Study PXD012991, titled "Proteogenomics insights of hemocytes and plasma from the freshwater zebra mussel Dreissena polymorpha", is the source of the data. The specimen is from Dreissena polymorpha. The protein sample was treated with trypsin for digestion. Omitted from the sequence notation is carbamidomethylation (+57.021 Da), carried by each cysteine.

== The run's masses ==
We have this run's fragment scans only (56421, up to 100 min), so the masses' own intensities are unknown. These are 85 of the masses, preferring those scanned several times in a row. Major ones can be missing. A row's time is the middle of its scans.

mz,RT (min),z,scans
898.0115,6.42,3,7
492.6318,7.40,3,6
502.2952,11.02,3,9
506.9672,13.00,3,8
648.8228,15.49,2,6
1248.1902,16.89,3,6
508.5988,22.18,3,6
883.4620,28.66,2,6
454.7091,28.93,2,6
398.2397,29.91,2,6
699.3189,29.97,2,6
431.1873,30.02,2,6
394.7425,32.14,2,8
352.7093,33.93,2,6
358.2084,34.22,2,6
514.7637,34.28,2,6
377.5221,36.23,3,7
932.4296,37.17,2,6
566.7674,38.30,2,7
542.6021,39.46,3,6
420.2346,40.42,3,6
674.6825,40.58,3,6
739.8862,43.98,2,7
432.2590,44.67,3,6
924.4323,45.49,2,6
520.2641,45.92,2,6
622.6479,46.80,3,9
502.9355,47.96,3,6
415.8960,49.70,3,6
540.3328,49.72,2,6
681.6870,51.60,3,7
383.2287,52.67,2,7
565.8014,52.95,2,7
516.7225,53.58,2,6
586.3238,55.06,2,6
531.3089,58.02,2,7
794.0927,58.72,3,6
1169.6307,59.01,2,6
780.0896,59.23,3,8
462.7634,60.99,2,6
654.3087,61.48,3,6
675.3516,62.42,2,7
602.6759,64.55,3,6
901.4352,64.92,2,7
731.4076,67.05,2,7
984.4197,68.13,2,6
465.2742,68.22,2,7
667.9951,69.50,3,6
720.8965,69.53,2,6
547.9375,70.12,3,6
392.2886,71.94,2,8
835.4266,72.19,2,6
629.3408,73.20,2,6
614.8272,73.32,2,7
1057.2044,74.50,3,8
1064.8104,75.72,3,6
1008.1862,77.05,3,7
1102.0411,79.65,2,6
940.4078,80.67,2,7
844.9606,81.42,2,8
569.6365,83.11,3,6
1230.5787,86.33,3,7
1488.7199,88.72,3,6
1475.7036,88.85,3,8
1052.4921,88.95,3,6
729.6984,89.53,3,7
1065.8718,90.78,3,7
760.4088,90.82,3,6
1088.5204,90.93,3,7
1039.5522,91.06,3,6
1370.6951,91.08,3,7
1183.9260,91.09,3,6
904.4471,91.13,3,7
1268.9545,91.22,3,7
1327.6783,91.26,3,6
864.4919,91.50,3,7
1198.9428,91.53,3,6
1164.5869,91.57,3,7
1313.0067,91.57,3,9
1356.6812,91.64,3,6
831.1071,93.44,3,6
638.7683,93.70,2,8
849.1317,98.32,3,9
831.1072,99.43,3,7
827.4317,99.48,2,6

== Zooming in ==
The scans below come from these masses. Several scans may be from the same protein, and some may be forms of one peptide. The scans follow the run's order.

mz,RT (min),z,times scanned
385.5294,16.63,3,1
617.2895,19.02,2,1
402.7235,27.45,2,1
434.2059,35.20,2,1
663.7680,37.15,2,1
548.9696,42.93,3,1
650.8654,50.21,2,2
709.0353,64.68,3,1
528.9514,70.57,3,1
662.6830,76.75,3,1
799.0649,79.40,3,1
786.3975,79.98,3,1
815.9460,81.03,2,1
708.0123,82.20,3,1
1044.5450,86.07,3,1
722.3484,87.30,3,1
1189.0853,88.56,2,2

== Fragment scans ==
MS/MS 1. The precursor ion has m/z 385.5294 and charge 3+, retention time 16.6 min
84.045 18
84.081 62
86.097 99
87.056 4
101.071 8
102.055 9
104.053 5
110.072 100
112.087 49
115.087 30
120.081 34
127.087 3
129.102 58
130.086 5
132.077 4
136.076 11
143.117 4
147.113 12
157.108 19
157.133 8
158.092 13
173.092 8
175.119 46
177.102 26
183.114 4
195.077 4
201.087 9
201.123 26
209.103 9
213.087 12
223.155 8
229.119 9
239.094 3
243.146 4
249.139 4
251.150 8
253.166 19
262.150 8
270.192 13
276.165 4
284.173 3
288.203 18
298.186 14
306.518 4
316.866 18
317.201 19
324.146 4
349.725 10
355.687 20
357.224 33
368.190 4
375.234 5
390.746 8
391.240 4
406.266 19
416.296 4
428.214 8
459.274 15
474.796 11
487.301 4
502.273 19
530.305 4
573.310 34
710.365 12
Ions assigned: 110.072 -> immonium H, 86.097 -> immonium L/I, 112.087 -> immonium R-NH3, 175.119 -> y1, 573.310 -> y5, 355.687 -> y6(2+), 502.273 -> y4, 157.108 -> y1-H2O, 84.045 -> immonium E-H2O, 158.092 -> y1-NH3, 710.365 -> y6, 102.055 -> immonium E, 101.071 -> immonium Q, 157.133 -> a2, 104.053 -> immonium M
Best candidate: LAEMHAAQQR (prob. 90%)

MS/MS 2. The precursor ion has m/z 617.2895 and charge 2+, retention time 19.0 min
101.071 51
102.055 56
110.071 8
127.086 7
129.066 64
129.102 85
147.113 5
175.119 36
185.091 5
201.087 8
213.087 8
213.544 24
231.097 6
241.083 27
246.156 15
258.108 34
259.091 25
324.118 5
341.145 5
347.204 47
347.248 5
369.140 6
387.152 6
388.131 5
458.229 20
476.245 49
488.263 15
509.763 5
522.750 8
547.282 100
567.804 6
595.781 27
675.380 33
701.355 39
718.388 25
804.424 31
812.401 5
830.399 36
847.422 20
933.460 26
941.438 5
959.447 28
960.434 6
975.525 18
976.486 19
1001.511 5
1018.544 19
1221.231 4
Ions assigned: 547.282 -> y5, 129.066 -> b2, 102.055 -> immonium E, 101.071 -> a2, 476.245 -> y4, 347.204 -> y3, 701.355 -> y6-NH3, 175.119 -> y1, 830.399 -> y7-NH3, 258.108 -> b3, 959.447 -> y8-NH3, 241.083 -> int(EE-H2O), 718.388 -> y6, 259.091 -> int(EE), 847.422 -> y7, 246.156 -> y2, 213.087 -> int(ET-H2O), 201.087 -> int(AE), 387.152 -> b4, 369.140 -> b4-H2O, 231.097 -> int(ET)
Best candidate: GAEEEK[Carbamyl]AETAR (prob. 90%)

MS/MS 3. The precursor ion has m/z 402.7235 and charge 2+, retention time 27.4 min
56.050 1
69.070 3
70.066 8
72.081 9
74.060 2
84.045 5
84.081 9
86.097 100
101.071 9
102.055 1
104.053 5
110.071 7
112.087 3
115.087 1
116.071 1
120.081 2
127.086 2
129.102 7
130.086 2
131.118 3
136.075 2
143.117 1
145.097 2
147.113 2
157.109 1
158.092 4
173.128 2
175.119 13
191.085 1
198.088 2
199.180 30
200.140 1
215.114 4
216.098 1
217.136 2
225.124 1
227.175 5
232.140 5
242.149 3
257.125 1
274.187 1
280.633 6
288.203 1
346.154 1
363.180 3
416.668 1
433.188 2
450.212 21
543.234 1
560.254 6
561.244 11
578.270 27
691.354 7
Ions assigned: 86.097 -> immonium L/I, 199.180 -> a2, 578.270 -> y5, 450.212 -> y4, 175.119 -> y1, 561.244 -> y5-NH3, 101.071 -> immonium Q, 691.354 -> y6, 560.254 -> y5-H2O, 280.633 -> y5-H2O(2+), 227.175 -> b2, 232.140 -> y2, 104.053 -> immonium M, 84.045 -> immonium Q-NH3, 215.114 -> y2-NH3, 158.092 -> y1-NH3, 242.149 -> int(LQ), 363.180 -> y3, 112.087 -> immonium R-NH3, 198.088 -> int(QS-H2O), 433.188 -> y4-NH3, 346.154 -> y3-NH3, 216.098 -> int(QS), 157.109 -> y1-H2O
Best candidate: ILQSMGR (prob. 99%)

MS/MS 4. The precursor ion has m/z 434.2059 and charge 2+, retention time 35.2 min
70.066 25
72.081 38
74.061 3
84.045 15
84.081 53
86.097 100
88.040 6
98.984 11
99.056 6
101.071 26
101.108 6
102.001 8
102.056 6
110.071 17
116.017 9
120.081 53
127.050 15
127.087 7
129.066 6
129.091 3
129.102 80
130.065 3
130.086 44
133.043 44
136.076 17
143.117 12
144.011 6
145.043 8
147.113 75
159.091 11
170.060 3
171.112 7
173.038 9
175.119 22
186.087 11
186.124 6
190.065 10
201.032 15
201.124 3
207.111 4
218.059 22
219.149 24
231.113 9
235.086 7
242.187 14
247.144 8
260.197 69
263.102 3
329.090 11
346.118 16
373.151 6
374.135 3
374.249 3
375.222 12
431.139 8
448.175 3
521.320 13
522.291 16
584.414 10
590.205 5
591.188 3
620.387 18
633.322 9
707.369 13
Ions assigned: 86.097 -> immonium L/I, 129.102 -> y1-H2O, 147.113 -> y1, 260.197 -> y2, 84.081 -> immonium K-NH3, 120.081 -> immonium F, 130.086 -> y1-NH3, 133.043 -> a1, 101.071 -> immonium Q, 218.059 -> b2, 346.118 -> b3, 522.291 -> y4, 84.045 -> immonium Q-NH3, 242.187 -> y2-H2O, 707.369 -> y6, 375.222 -> y3, 186.087 -> int(GQ), 329.090 -> b3-NH3, 190.065 -> a2, 633.322 -> y5-NH3, 88.040 -> immonium D, 101.108 -> immonium K, 590.205 -> b5-H2O, 591.188 -> b5-NH3, 263.102 -> int(FD)
Best candidate: CGQFDLK (prob. 99%)

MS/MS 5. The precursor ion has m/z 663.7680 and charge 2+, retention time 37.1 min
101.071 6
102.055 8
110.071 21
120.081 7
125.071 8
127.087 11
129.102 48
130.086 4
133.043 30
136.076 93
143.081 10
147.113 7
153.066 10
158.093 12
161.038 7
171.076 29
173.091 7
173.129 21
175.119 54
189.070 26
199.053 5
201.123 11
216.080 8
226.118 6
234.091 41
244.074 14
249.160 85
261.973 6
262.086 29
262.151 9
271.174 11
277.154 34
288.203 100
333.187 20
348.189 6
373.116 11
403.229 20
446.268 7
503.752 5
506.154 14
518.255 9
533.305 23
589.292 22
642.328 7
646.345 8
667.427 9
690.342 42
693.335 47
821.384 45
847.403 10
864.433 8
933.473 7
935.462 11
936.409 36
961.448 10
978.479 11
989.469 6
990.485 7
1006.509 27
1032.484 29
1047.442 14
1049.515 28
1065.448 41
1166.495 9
Ions assigned: 288.203 -> y2, 175.119 -> y1, 821.384 -> y7, 690.342 -> y6, 1065.448 -> y9, 234.091 -> a2, 936.409 -> y8, 133.043 -> a1, 262.086 -> b2, 589.292 -> y5, 403.229 -> y3, 244.074 -> b2-H2O, 506.154 -> b4, 1047.442 -> y9-H2O, 158.093 -> y1-NH3, 373.116 -> b3-H2O, 271.174 -> y2-NH3, 518.255 -> y4, 1166.495 -> y10, 102.055 -> immonium E, 173.091 -> int(TA)
Best candidate: CTEDMTADDLR (prob. 99%)

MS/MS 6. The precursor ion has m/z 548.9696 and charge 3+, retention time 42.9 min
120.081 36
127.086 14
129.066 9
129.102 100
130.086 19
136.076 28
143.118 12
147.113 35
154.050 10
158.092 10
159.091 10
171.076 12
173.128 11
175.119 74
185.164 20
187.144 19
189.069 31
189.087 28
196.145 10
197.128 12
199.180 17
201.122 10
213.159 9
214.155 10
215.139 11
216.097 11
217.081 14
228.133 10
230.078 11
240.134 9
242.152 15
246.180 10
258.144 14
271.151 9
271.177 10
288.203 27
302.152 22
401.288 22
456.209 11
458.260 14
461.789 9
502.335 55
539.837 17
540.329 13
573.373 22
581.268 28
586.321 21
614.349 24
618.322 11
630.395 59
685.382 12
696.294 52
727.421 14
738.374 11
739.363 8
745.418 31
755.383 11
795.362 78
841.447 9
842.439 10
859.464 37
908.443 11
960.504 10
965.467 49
Ions assigned: 175.119 -> y1, 630.395 -> y6, 502.335 -> y4, 859.464 -> y8, 745.418 -> y7, 189.087 -> a2, 288.203 -> y2, 573.373 -> y5, 401.288 -> y3, 586.321 -> b5, 217.081 -> b2, 458.260 -> b4, 727.421 -> y7-H2O, 685.382 -> b6, 271.177 -> y2-NH3, 158.092 -> y1-NH3, 960.504 -> y9, 842.439 -> y8-NH3, 841.447 -> y8-H2O
Best candidate: SEKIQVTNDGATILR (prob. 99%)

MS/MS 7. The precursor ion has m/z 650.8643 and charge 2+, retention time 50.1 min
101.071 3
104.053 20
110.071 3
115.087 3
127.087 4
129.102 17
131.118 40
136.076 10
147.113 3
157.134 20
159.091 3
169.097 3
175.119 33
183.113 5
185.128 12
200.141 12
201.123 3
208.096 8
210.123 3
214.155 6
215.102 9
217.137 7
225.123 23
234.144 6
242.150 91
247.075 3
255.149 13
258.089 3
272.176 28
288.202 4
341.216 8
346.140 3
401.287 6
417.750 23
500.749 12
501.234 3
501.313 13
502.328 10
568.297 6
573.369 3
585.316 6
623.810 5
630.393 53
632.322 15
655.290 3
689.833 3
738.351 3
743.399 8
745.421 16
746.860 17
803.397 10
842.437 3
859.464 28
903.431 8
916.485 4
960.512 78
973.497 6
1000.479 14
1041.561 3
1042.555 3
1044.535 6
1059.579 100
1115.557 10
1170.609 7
Against scan 6, this peptide measures about 344.17 Da lighter. Recurring here: scan 6's y1, y2, y3, y5, y6, y7, y8 and y9. Moved by the same mass: scan 6's b5 to 242.150 (b2 here), b6 to 341.216 (b3 here).
Ions assigned: 1059.579 -> y10, 242.150 -> b2, 960.512 -> y9, 630.393 -> y6, 175.119 -> y1, 859.464 -> y8, 225.123 -> b2-NH3, 745.421 -> y7, 341.216 -> b3, 1170.609 -> y11-NH3, 214.155 -> a2, 585.316 -> y11-H2O(2+), 401.287 -> y3, 183.113 -> int(VT-H2O), 288.202 -> y2, 842.437 -> y8-NH3, 201.123 -> int(VT), 1042.555 -> y10-NH3, 1041.561 -> y10-H2O, 101.071 -> immonium Q, 573.369 -> y5
Best candidate: IQVTNDGATILR (prob. 99%)

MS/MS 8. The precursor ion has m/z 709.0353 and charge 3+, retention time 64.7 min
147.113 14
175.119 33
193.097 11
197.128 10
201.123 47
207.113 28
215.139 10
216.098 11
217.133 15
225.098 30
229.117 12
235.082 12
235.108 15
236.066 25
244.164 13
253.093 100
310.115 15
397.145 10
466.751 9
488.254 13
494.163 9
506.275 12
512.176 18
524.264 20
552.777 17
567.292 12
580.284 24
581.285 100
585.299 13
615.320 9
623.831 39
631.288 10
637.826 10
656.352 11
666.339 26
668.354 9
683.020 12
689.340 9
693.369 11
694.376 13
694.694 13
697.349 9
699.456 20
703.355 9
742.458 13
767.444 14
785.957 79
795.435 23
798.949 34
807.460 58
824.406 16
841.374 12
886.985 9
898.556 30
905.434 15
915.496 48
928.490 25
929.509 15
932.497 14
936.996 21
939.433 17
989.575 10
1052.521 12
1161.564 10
Ions assigned: 253.093 -> b2, 807.460 -> y13(2+), 798.949 -> y13-NH3(2+), 175.119 -> y1, 225.098 -> a2, 928.490 -> y16-NH3(2+), 936.996 -> y16(2+), 699.456 -> y6, 512.176 -> b5, 310.115 -> b3, 235.082 -> b2-H2O, 397.145 -> b4, 494.163 -> b5-H2O, 703.355 -> precursor-NH3(3+)
Best candidate: DHGSDPVK[Carbamyl]FREDLINIAR (prob. 35%); or another sequence or form (prob. 65%)

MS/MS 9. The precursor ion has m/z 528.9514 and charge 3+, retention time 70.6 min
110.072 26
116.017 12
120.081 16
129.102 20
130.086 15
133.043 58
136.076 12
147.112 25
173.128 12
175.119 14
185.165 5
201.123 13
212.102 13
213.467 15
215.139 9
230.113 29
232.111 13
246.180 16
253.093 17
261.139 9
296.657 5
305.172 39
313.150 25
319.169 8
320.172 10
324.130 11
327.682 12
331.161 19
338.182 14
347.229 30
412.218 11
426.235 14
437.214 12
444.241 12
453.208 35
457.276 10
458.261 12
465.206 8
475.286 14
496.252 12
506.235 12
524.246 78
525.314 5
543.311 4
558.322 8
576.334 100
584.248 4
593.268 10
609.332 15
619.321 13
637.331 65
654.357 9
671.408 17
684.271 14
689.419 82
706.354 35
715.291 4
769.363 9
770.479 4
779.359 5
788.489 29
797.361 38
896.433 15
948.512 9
Ions assigned: 576.334 -> y5, 689.419 -> y6, 524.246 -> b5, 637.331 -> b6, 133.043 -> immonium C(cam), 797.361 -> b7, 453.208 -> b4, 347.229 -> y3, 230.113 -> int(TQ), 788.489 -> y7, 110.072 -> immonium H, 147.112 -> y1, 313.150 -> int(TQT-H2O), 129.102 -> y1-H2O, 331.161 -> int(TQT), 253.093 -> int(HD), 671.408 -> y6-H2O, 246.180 -> y2, 896.433 -> b8, 609.332 -> a6, 130.086 -> y1-NH3, 475.286 -> y4, 338.182 -> b3, 201.123 -> b2, 212.102 -> int(TQ-H2O), 619.321 -> b6-H2O, 506.235 -> b5-H2O, 173.128 -> a2, 437.214 -> int(LHDA), 458.261 -> y4-NH3, 496.252 -> b9-H2O(2+), 444.241 -> int(LTQT), 324.130 -> int(HDA), 320.172 -> b3-H2O, 457.276 -> y4-H2O, 215.139 -> int(LT), 948.512 -> y8, 769.363 -> a7, 558.322 -> y5-H2O, 319.169 -> b6(2+), 770.479 -> y7-H2O
Best candidate: SLHDALCVLTQTVK (prob. 99%)

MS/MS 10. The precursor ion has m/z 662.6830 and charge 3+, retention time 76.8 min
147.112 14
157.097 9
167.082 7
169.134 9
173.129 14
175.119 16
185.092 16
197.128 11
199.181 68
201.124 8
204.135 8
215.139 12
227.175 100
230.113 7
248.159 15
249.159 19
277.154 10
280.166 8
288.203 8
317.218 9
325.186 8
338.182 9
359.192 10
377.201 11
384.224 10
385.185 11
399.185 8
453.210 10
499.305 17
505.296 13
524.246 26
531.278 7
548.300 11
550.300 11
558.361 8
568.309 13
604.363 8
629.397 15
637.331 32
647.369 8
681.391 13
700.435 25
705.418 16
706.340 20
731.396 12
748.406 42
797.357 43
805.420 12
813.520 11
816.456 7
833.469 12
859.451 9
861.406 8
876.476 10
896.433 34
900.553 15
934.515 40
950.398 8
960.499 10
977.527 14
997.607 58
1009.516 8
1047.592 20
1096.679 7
Relative to scan 9, the neutral mass is about 401.19 Da heavier. Shared peaks include scan 9's b2, b3, b4, b5, b6, b7, b8 and y1. Shifted by that mass: that scan's y2 to 647.369 (y5 here), y3 to 748.406 (y6 here), y4 to 876.476 (y7 here), y5 to 977.527 (y8 here).
Ions assigned: 797.357 -> b7, 748.406 -> y6, 896.433 -> b8, 637.331 -> b6, 524.246 -> b5, 248.159 -> y2, 173.129 -> a2, 147.112 -> y1, 977.527 -> y8, 805.420 -> b14(2+), 731.396 -> y6-NH3, 548.300 -> y4, 377.201 -> y3, 960.499 -> y8-NH3, 876.476 -> y7, 359.192 -> y3-H2O, 453.210 -> b4, 859.451 -> y7-NH3, 338.182 -> b3, 201.124 -> b2, 647.369 -> y5, 399.185 -> b7(2+), 1009.516 -> b9, 531.278 -> y4-NH3
Best candidate: SLHDALCVLTQTVK[Carbamyl]ETK (prob. 90%)

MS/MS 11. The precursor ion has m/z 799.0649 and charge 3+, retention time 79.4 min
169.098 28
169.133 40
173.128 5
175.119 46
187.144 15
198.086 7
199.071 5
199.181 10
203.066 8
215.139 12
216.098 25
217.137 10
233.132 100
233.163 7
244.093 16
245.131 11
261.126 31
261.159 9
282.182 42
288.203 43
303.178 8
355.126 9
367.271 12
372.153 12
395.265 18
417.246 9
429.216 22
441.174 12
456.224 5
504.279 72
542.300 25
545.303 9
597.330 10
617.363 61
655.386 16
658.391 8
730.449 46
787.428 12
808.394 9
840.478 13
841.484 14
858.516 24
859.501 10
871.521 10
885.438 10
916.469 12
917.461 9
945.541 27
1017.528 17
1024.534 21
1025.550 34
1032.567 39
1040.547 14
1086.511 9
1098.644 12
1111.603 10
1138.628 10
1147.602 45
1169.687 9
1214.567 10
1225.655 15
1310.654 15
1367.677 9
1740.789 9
Ions assigned: 233.132 -> a2, 504.279 -> y4, 617.363 -> y5, 730.449 -> y6, 175.119 -> y1, 1147.602 -> y10, 288.203 -> y2, 282.182 -> int(IPA), 1032.567 -> y9, 261.126 -> b2, 169.098 -> int(PA), 945.541 -> y8, 542.300 -> b5, 216.098 -> int(SQ), 858.516 -> y7, 429.216 -> b4, 395.265 -> int(IPAI), 655.386 -> b6, 1310.654 -> y11, 841.484 -> y7-NH3, 417.246 -> y3, 1367.677 -> y12, 1740.789 -> y16, 203.066 -> int(SD), 198.086 -> int(SQ-H2O)
Best candidate: M[Oxidation]IPAIISDNGGYDSSQLISELR (prob. 99%)

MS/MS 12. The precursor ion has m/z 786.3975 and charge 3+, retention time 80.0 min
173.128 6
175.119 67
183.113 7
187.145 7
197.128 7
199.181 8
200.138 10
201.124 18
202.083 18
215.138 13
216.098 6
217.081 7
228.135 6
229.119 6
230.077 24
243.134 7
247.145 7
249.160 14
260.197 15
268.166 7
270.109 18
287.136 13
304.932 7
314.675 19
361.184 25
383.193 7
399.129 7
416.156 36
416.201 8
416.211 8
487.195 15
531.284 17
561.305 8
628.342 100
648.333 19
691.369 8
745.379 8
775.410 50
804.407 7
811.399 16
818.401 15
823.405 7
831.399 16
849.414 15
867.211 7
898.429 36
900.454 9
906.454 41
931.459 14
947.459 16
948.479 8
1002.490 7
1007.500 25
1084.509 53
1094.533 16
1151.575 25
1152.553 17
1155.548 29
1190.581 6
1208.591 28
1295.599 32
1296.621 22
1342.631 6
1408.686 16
Ions assigned: -
Best candidate: no peptide assigned

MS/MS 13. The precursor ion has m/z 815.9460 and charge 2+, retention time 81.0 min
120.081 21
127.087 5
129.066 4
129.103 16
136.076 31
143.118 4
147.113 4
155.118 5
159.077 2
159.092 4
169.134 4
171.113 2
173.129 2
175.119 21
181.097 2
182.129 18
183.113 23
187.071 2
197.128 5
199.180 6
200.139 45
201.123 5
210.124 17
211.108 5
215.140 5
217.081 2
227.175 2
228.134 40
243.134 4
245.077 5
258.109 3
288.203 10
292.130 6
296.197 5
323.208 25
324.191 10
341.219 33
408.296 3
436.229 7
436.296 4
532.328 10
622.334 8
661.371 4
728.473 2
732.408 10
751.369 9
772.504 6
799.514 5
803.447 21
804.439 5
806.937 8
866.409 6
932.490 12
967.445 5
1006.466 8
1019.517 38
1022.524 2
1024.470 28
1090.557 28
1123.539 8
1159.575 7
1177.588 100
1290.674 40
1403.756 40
Ions assigned: 1177.588 -> y11, 200.139 -> a2, 1403.756 -> y13, 228.134 -> b2, 1290.674 -> y12, 1019.517 -> y9, 341.219 -> b3, 1090.557 -> y10, 323.208 -> b3-H2O, 183.113 -> int(IS-H2O), 803.447 -> y7, 175.119 -> y1, 210.124 -> b2-H2O, 932.490 -> y8, 324.191 -> b3-NH3, 732.408 -> y6, 288.203 -> y2, 532.328 -> y4, 806.937 -> precursor-H2O(2+), 1159.575 -> y11-H2O, 199.180 -> int(LI-CO), 201.123 -> int(IS), 211.108 -> b2-NH3, 661.371 -> y5, 436.296 -> b4-H2O, 159.077 -> int(SA), 173.129 -> int(IS-CO), 217.081 -> int(SE), 227.175 -> int(LI)
Best candidate: QVLISASEAAEMILR (prob. 99%)
Probably mixed in: EADELFAAGEYQVGTDESVFNR (3+), giving 436.229 -> y3, 622.334 -> y5, 751.369 -> y6, 967.445 -> y8, 1024.470 -> y9, 1123.539 -> y10

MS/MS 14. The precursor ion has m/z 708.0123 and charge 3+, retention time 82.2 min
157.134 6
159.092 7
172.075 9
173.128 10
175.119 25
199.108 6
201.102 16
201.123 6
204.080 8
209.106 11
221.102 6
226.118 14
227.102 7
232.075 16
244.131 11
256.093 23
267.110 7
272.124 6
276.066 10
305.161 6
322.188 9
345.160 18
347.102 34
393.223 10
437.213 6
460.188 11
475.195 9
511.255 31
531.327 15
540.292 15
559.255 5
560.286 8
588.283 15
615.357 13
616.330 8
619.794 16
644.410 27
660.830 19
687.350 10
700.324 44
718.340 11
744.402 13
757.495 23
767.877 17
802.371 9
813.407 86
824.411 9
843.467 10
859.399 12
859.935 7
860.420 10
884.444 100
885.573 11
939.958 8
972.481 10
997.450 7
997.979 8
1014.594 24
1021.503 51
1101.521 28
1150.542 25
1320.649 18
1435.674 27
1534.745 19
Ions assigned: 884.444 -> y7, 813.407 -> y6, 1021.503 -> y8, 700.324 -> y5, 347.102 -> int(DCA), 511.255 -> y8(2+), 1101.521 -> b10, 1435.674 -> y12, 175.119 -> y1, 1150.542 -> y9, 660.830 -> y11(2+), 1534.745 -> y13, 1320.649 -> y11, 345.160 -> int(CAI), 767.877 -> y13(2+), 232.075 -> int(CA), 619.794 -> b11(2+), 540.292 -> y4, 588.283 -> b5, 226.118 -> b2-H2O, 859.399 -> b8, 244.131 -> b2, 718.340 -> y12(2+), 460.188 -> int(DCAI), 276.066 -> int(DC), 972.481 -> b9, 687.350 -> b6, 393.223 -> y3, 802.371 -> b7, 824.411 -> y14(2+), 322.188 -> y2, 475.195 -> b4, 560.286 -> a5, 939.958 -> y16(2+), 204.080 -> int(CA-CO), 267.110 -> int(EH), 227.102 -> b2-NH3, 859.935 -> y15(2+), 305.161 -> y2-NH3, 437.213 -> int(GLEH), 272.124 -> int(VDG)
Best candidate: KDCAIVDGLEHALCFAFR (prob. 99%)

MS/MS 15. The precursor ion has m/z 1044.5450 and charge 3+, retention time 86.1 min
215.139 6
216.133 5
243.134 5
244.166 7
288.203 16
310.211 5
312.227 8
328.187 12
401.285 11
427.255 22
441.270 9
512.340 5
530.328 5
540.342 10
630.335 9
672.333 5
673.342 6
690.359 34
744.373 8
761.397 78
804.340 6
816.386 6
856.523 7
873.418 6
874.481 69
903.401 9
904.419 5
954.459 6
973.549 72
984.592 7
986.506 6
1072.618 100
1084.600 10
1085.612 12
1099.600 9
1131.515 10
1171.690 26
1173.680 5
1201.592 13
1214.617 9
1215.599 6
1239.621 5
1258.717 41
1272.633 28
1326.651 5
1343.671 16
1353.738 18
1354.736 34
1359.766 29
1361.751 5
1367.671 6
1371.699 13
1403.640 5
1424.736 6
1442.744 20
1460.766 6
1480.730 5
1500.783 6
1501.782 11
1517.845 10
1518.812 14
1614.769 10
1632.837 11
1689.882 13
Ions assigned: 1072.618 -> y9, 761.397 -> y6, 973.549 -> y8, 874.481 -> y7, 1258.717 -> y11, 690.359 -> y5, 1359.766 -> y12, 1171.690 -> y10, 427.255 -> b4, 1442.744 -> b13, 288.203 -> y2, 1343.671 -> b12, 1689.882 -> y16, 328.187 -> int(LVD), 401.285 -> y3, 1517.845 -> y14, 540.342 -> b5, 1614.769 -> b15, 441.270 -> int(LVDI), 1099.600 -> b10, 1214.617 -> b11, 312.227 -> b3, 744.373 -> y6-NH3, 856.523 -> b8, 1424.736 -> b13-H2O, 673.342 -> y5-NH3, 215.139 -> int(EL-CO), 243.134 -> int(EL), 512.340 -> a5, 530.328 -> y4, 672.333 -> b12(2+), 216.133 -> int(SK), 1326.651 -> b12-NH3
Best candidate: VLVDISKTQDDEVGDGTTSVVVLACELLR (prob. 99%)

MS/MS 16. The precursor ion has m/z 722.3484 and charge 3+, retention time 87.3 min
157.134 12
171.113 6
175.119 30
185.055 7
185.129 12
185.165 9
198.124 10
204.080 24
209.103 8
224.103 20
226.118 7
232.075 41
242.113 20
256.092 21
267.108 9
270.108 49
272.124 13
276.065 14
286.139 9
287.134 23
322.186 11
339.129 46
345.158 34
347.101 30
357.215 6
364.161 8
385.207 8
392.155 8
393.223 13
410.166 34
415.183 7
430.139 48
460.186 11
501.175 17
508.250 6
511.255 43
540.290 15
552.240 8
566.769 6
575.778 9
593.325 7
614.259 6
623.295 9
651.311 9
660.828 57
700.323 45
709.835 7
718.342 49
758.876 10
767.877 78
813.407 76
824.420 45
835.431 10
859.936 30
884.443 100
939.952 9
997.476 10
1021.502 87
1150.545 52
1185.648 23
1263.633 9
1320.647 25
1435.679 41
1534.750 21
Against scan 14, the neutral mass is about 43.01 Da heavier. The peaks in common include scan 14's y11(2+), y12, y12(2+), y13, y13(2+), y14(2+), y15(2+) and y16(2+). Shifted by that mass: that scan's b2 to 287.134.
Ions assigned: 884.443 -> y7, 1021.502 -> y8, 767.877 -> y13(2+), 813.407 -> y6, 660.828 -> y11(2+), 1150.545 -> y9, 270.108 -> b2-NH3, 718.342 -> y12(2+), 430.139 -> b3-NH3, 700.323 -> y5, 824.420 -> y14(2+), 511.255 -> y8(2+), 232.075 -> int(CA), 1435.679 -> y12, 345.158 -> int(CAI), 175.119 -> y1, 347.101 -> int(DCA), 859.936 -> y15(2+), 1320.647 -> y11, 204.080 -> int(CA-CO), 287.134 -> b2, 1534.750 -> y13, 501.175 -> b4-NH3, 540.290 -> y4, 276.065 -> int(DC), 393.223 -> y3, 272.124 -> int(VDG), 157.134 -> int(AI-CO), 185.129 -> int(AI), 322.186 -> y2, 460.186 -> int(DCAI), 758.876 -> y13-H2O(2+), 267.108 -> int(EH), 1263.633 -> y10, 286.139 -> int(DGL), 939.952 -> y16(2+), 575.778 -> y9(2+), 209.103 -> int(HA), 385.207 -> int(IVDG), 415.183 -> int(DGLE), 709.835 -> y12-NH3(2+), 171.113 -> int(GL), 614.259 -> b5-NH3, 566.769 -> y9-H2O(2+), 508.250 -> b9(2+)
Best candidate: K[Carbamyl]DCAIVDGLEHALCFAFR (prob. 70%); or [Carbamyl]-KDCAIVDGLEHALCFAFR (prob. 20%)

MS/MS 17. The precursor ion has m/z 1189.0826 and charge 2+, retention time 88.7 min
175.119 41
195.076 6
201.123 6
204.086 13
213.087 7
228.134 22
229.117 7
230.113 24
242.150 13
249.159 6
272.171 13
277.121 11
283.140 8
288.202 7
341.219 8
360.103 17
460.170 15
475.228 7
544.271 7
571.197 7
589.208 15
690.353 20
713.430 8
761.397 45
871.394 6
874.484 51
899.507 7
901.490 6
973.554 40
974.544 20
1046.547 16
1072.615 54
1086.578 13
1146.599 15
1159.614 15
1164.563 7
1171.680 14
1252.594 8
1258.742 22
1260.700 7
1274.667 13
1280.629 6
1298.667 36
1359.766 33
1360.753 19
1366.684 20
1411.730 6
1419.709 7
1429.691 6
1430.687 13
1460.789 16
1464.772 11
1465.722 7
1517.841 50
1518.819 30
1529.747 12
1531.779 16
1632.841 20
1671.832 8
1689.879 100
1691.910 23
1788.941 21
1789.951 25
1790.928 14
Against scan 15, the neutral mass is about 754.46 Da lighter. The peaks in common include that scan's y7, y8, y9, y10, y11, y12, y14 and y16. Shifted by that mass: scan 15's b12 to 589.208 (b5 here).
Ions assigned: 1689.879 -> y16, 1072.615 -> y9, 874.484 -> y7, 1517.841 -> y14, 761.397 -> y6, 175.119 -> y1, 973.554 -> y8, 1359.766 -> y12, 1789.951 -> y17 isotope, 230.113 -> b2, 1258.742 -> y11, 1788.941 -> y17, 1632.841 -> y15, 690.353 -> y5, 360.103 -> int(DDE), 1460.789 -> y13, 460.170 -> b4, 589.208 -> b5, 1171.680 -> y10, 571.197 -> b5-H2O, 288.202 -> y2, 213.087 -> b2-NH3, 229.117 -> int(EV), 201.123 -> int(EV-CO)
Best candidate: TQDDEVGDGTTSVVVLACELLR (prob. 99%)

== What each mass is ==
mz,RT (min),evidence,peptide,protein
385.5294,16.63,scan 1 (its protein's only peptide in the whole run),LAEMHAAQQR,Phosducin domain-containing protein (A0A9D3Y3Y9) (rests on one peptide)
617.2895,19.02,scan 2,GAEEEK[Carbamyl]AETAR,CCT-beta (A0A9D4CLM0)
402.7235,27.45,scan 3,ILQSMGR,CCT-beta (A0A9D4CLM0)
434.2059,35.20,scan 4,CGQFDLK,Glycoside hydrolase family 38 N-terminal domain-containing protein (A0A9D4JLR3)
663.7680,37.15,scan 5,CTEDMTADDLR,TAR DNA-binding protein 43 (A0A9D4JTI7)
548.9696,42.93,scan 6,SEKIQVTNDGATILR,CCT-beta (A0A9D4CLM0)
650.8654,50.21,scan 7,IQVTNDGATILR,CCT-beta (A0A9D4CLM0)
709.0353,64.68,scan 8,DHGSDPVK[Carbamyl]FREDLINIAR (only a guess),"CCT-beta (A0A9D4CLM0), if the peptide is right"
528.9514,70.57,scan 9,SLHDALCVLTQTVK,CCT-beta (A0A9D4CLM0)
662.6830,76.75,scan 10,SLHDALCVLTQTVK[Carbamyl]ETK,CCT-beta (A0A9D4CLM0)
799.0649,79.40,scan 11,M[Oxidation]IPAIISDNGGYDSSQLISELR,CCT-beta (A0A9D4CLM0)
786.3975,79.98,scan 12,no label,-
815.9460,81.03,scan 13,QVLISASEAAEMILR,CCT-beta (A0A9D4CLM0)
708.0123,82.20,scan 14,KDCAIVDGLEHALCFAFR,Glycoside hydrolase family 38 N-terminal domain-containing protein (A0A9D4JLR3)
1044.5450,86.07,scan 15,VLVDISKTQDDEVGDGTTSVVVLACELLR,CCT-beta (A0A9D4CLM0)
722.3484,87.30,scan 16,K[Carbamyl]DCAIVDGLEHALCFAFR (site uncertain),Glycoside hydrolase family 38 N-terminal domain-containing protein (A0A9D4JLR3)
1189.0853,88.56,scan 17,TQDDEVGDGTTSVVVLACELLR,CCT-beta (A0A9D4CLM0)

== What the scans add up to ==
- Scans 2, 3, 6, 7, 9, 10, 11, 13, 15 and 17: 10 peptides of CCT-beta (DPMN_052626, A0A9D4CLM0). These scans cover residues 13-23, 49-70, 81-109, 314-330, 370-391 and 427-441 of its 460 residues. Scan 8 may belong here too.
- Scans 4, 14 and 16: 2 peptides of Glycoside hydrolase family 38 N-terminal domain-containing protein (DPMN_140453, A0A9D4JLR3). These scans cover residues 252-269 and 467-473 of its 556 residues.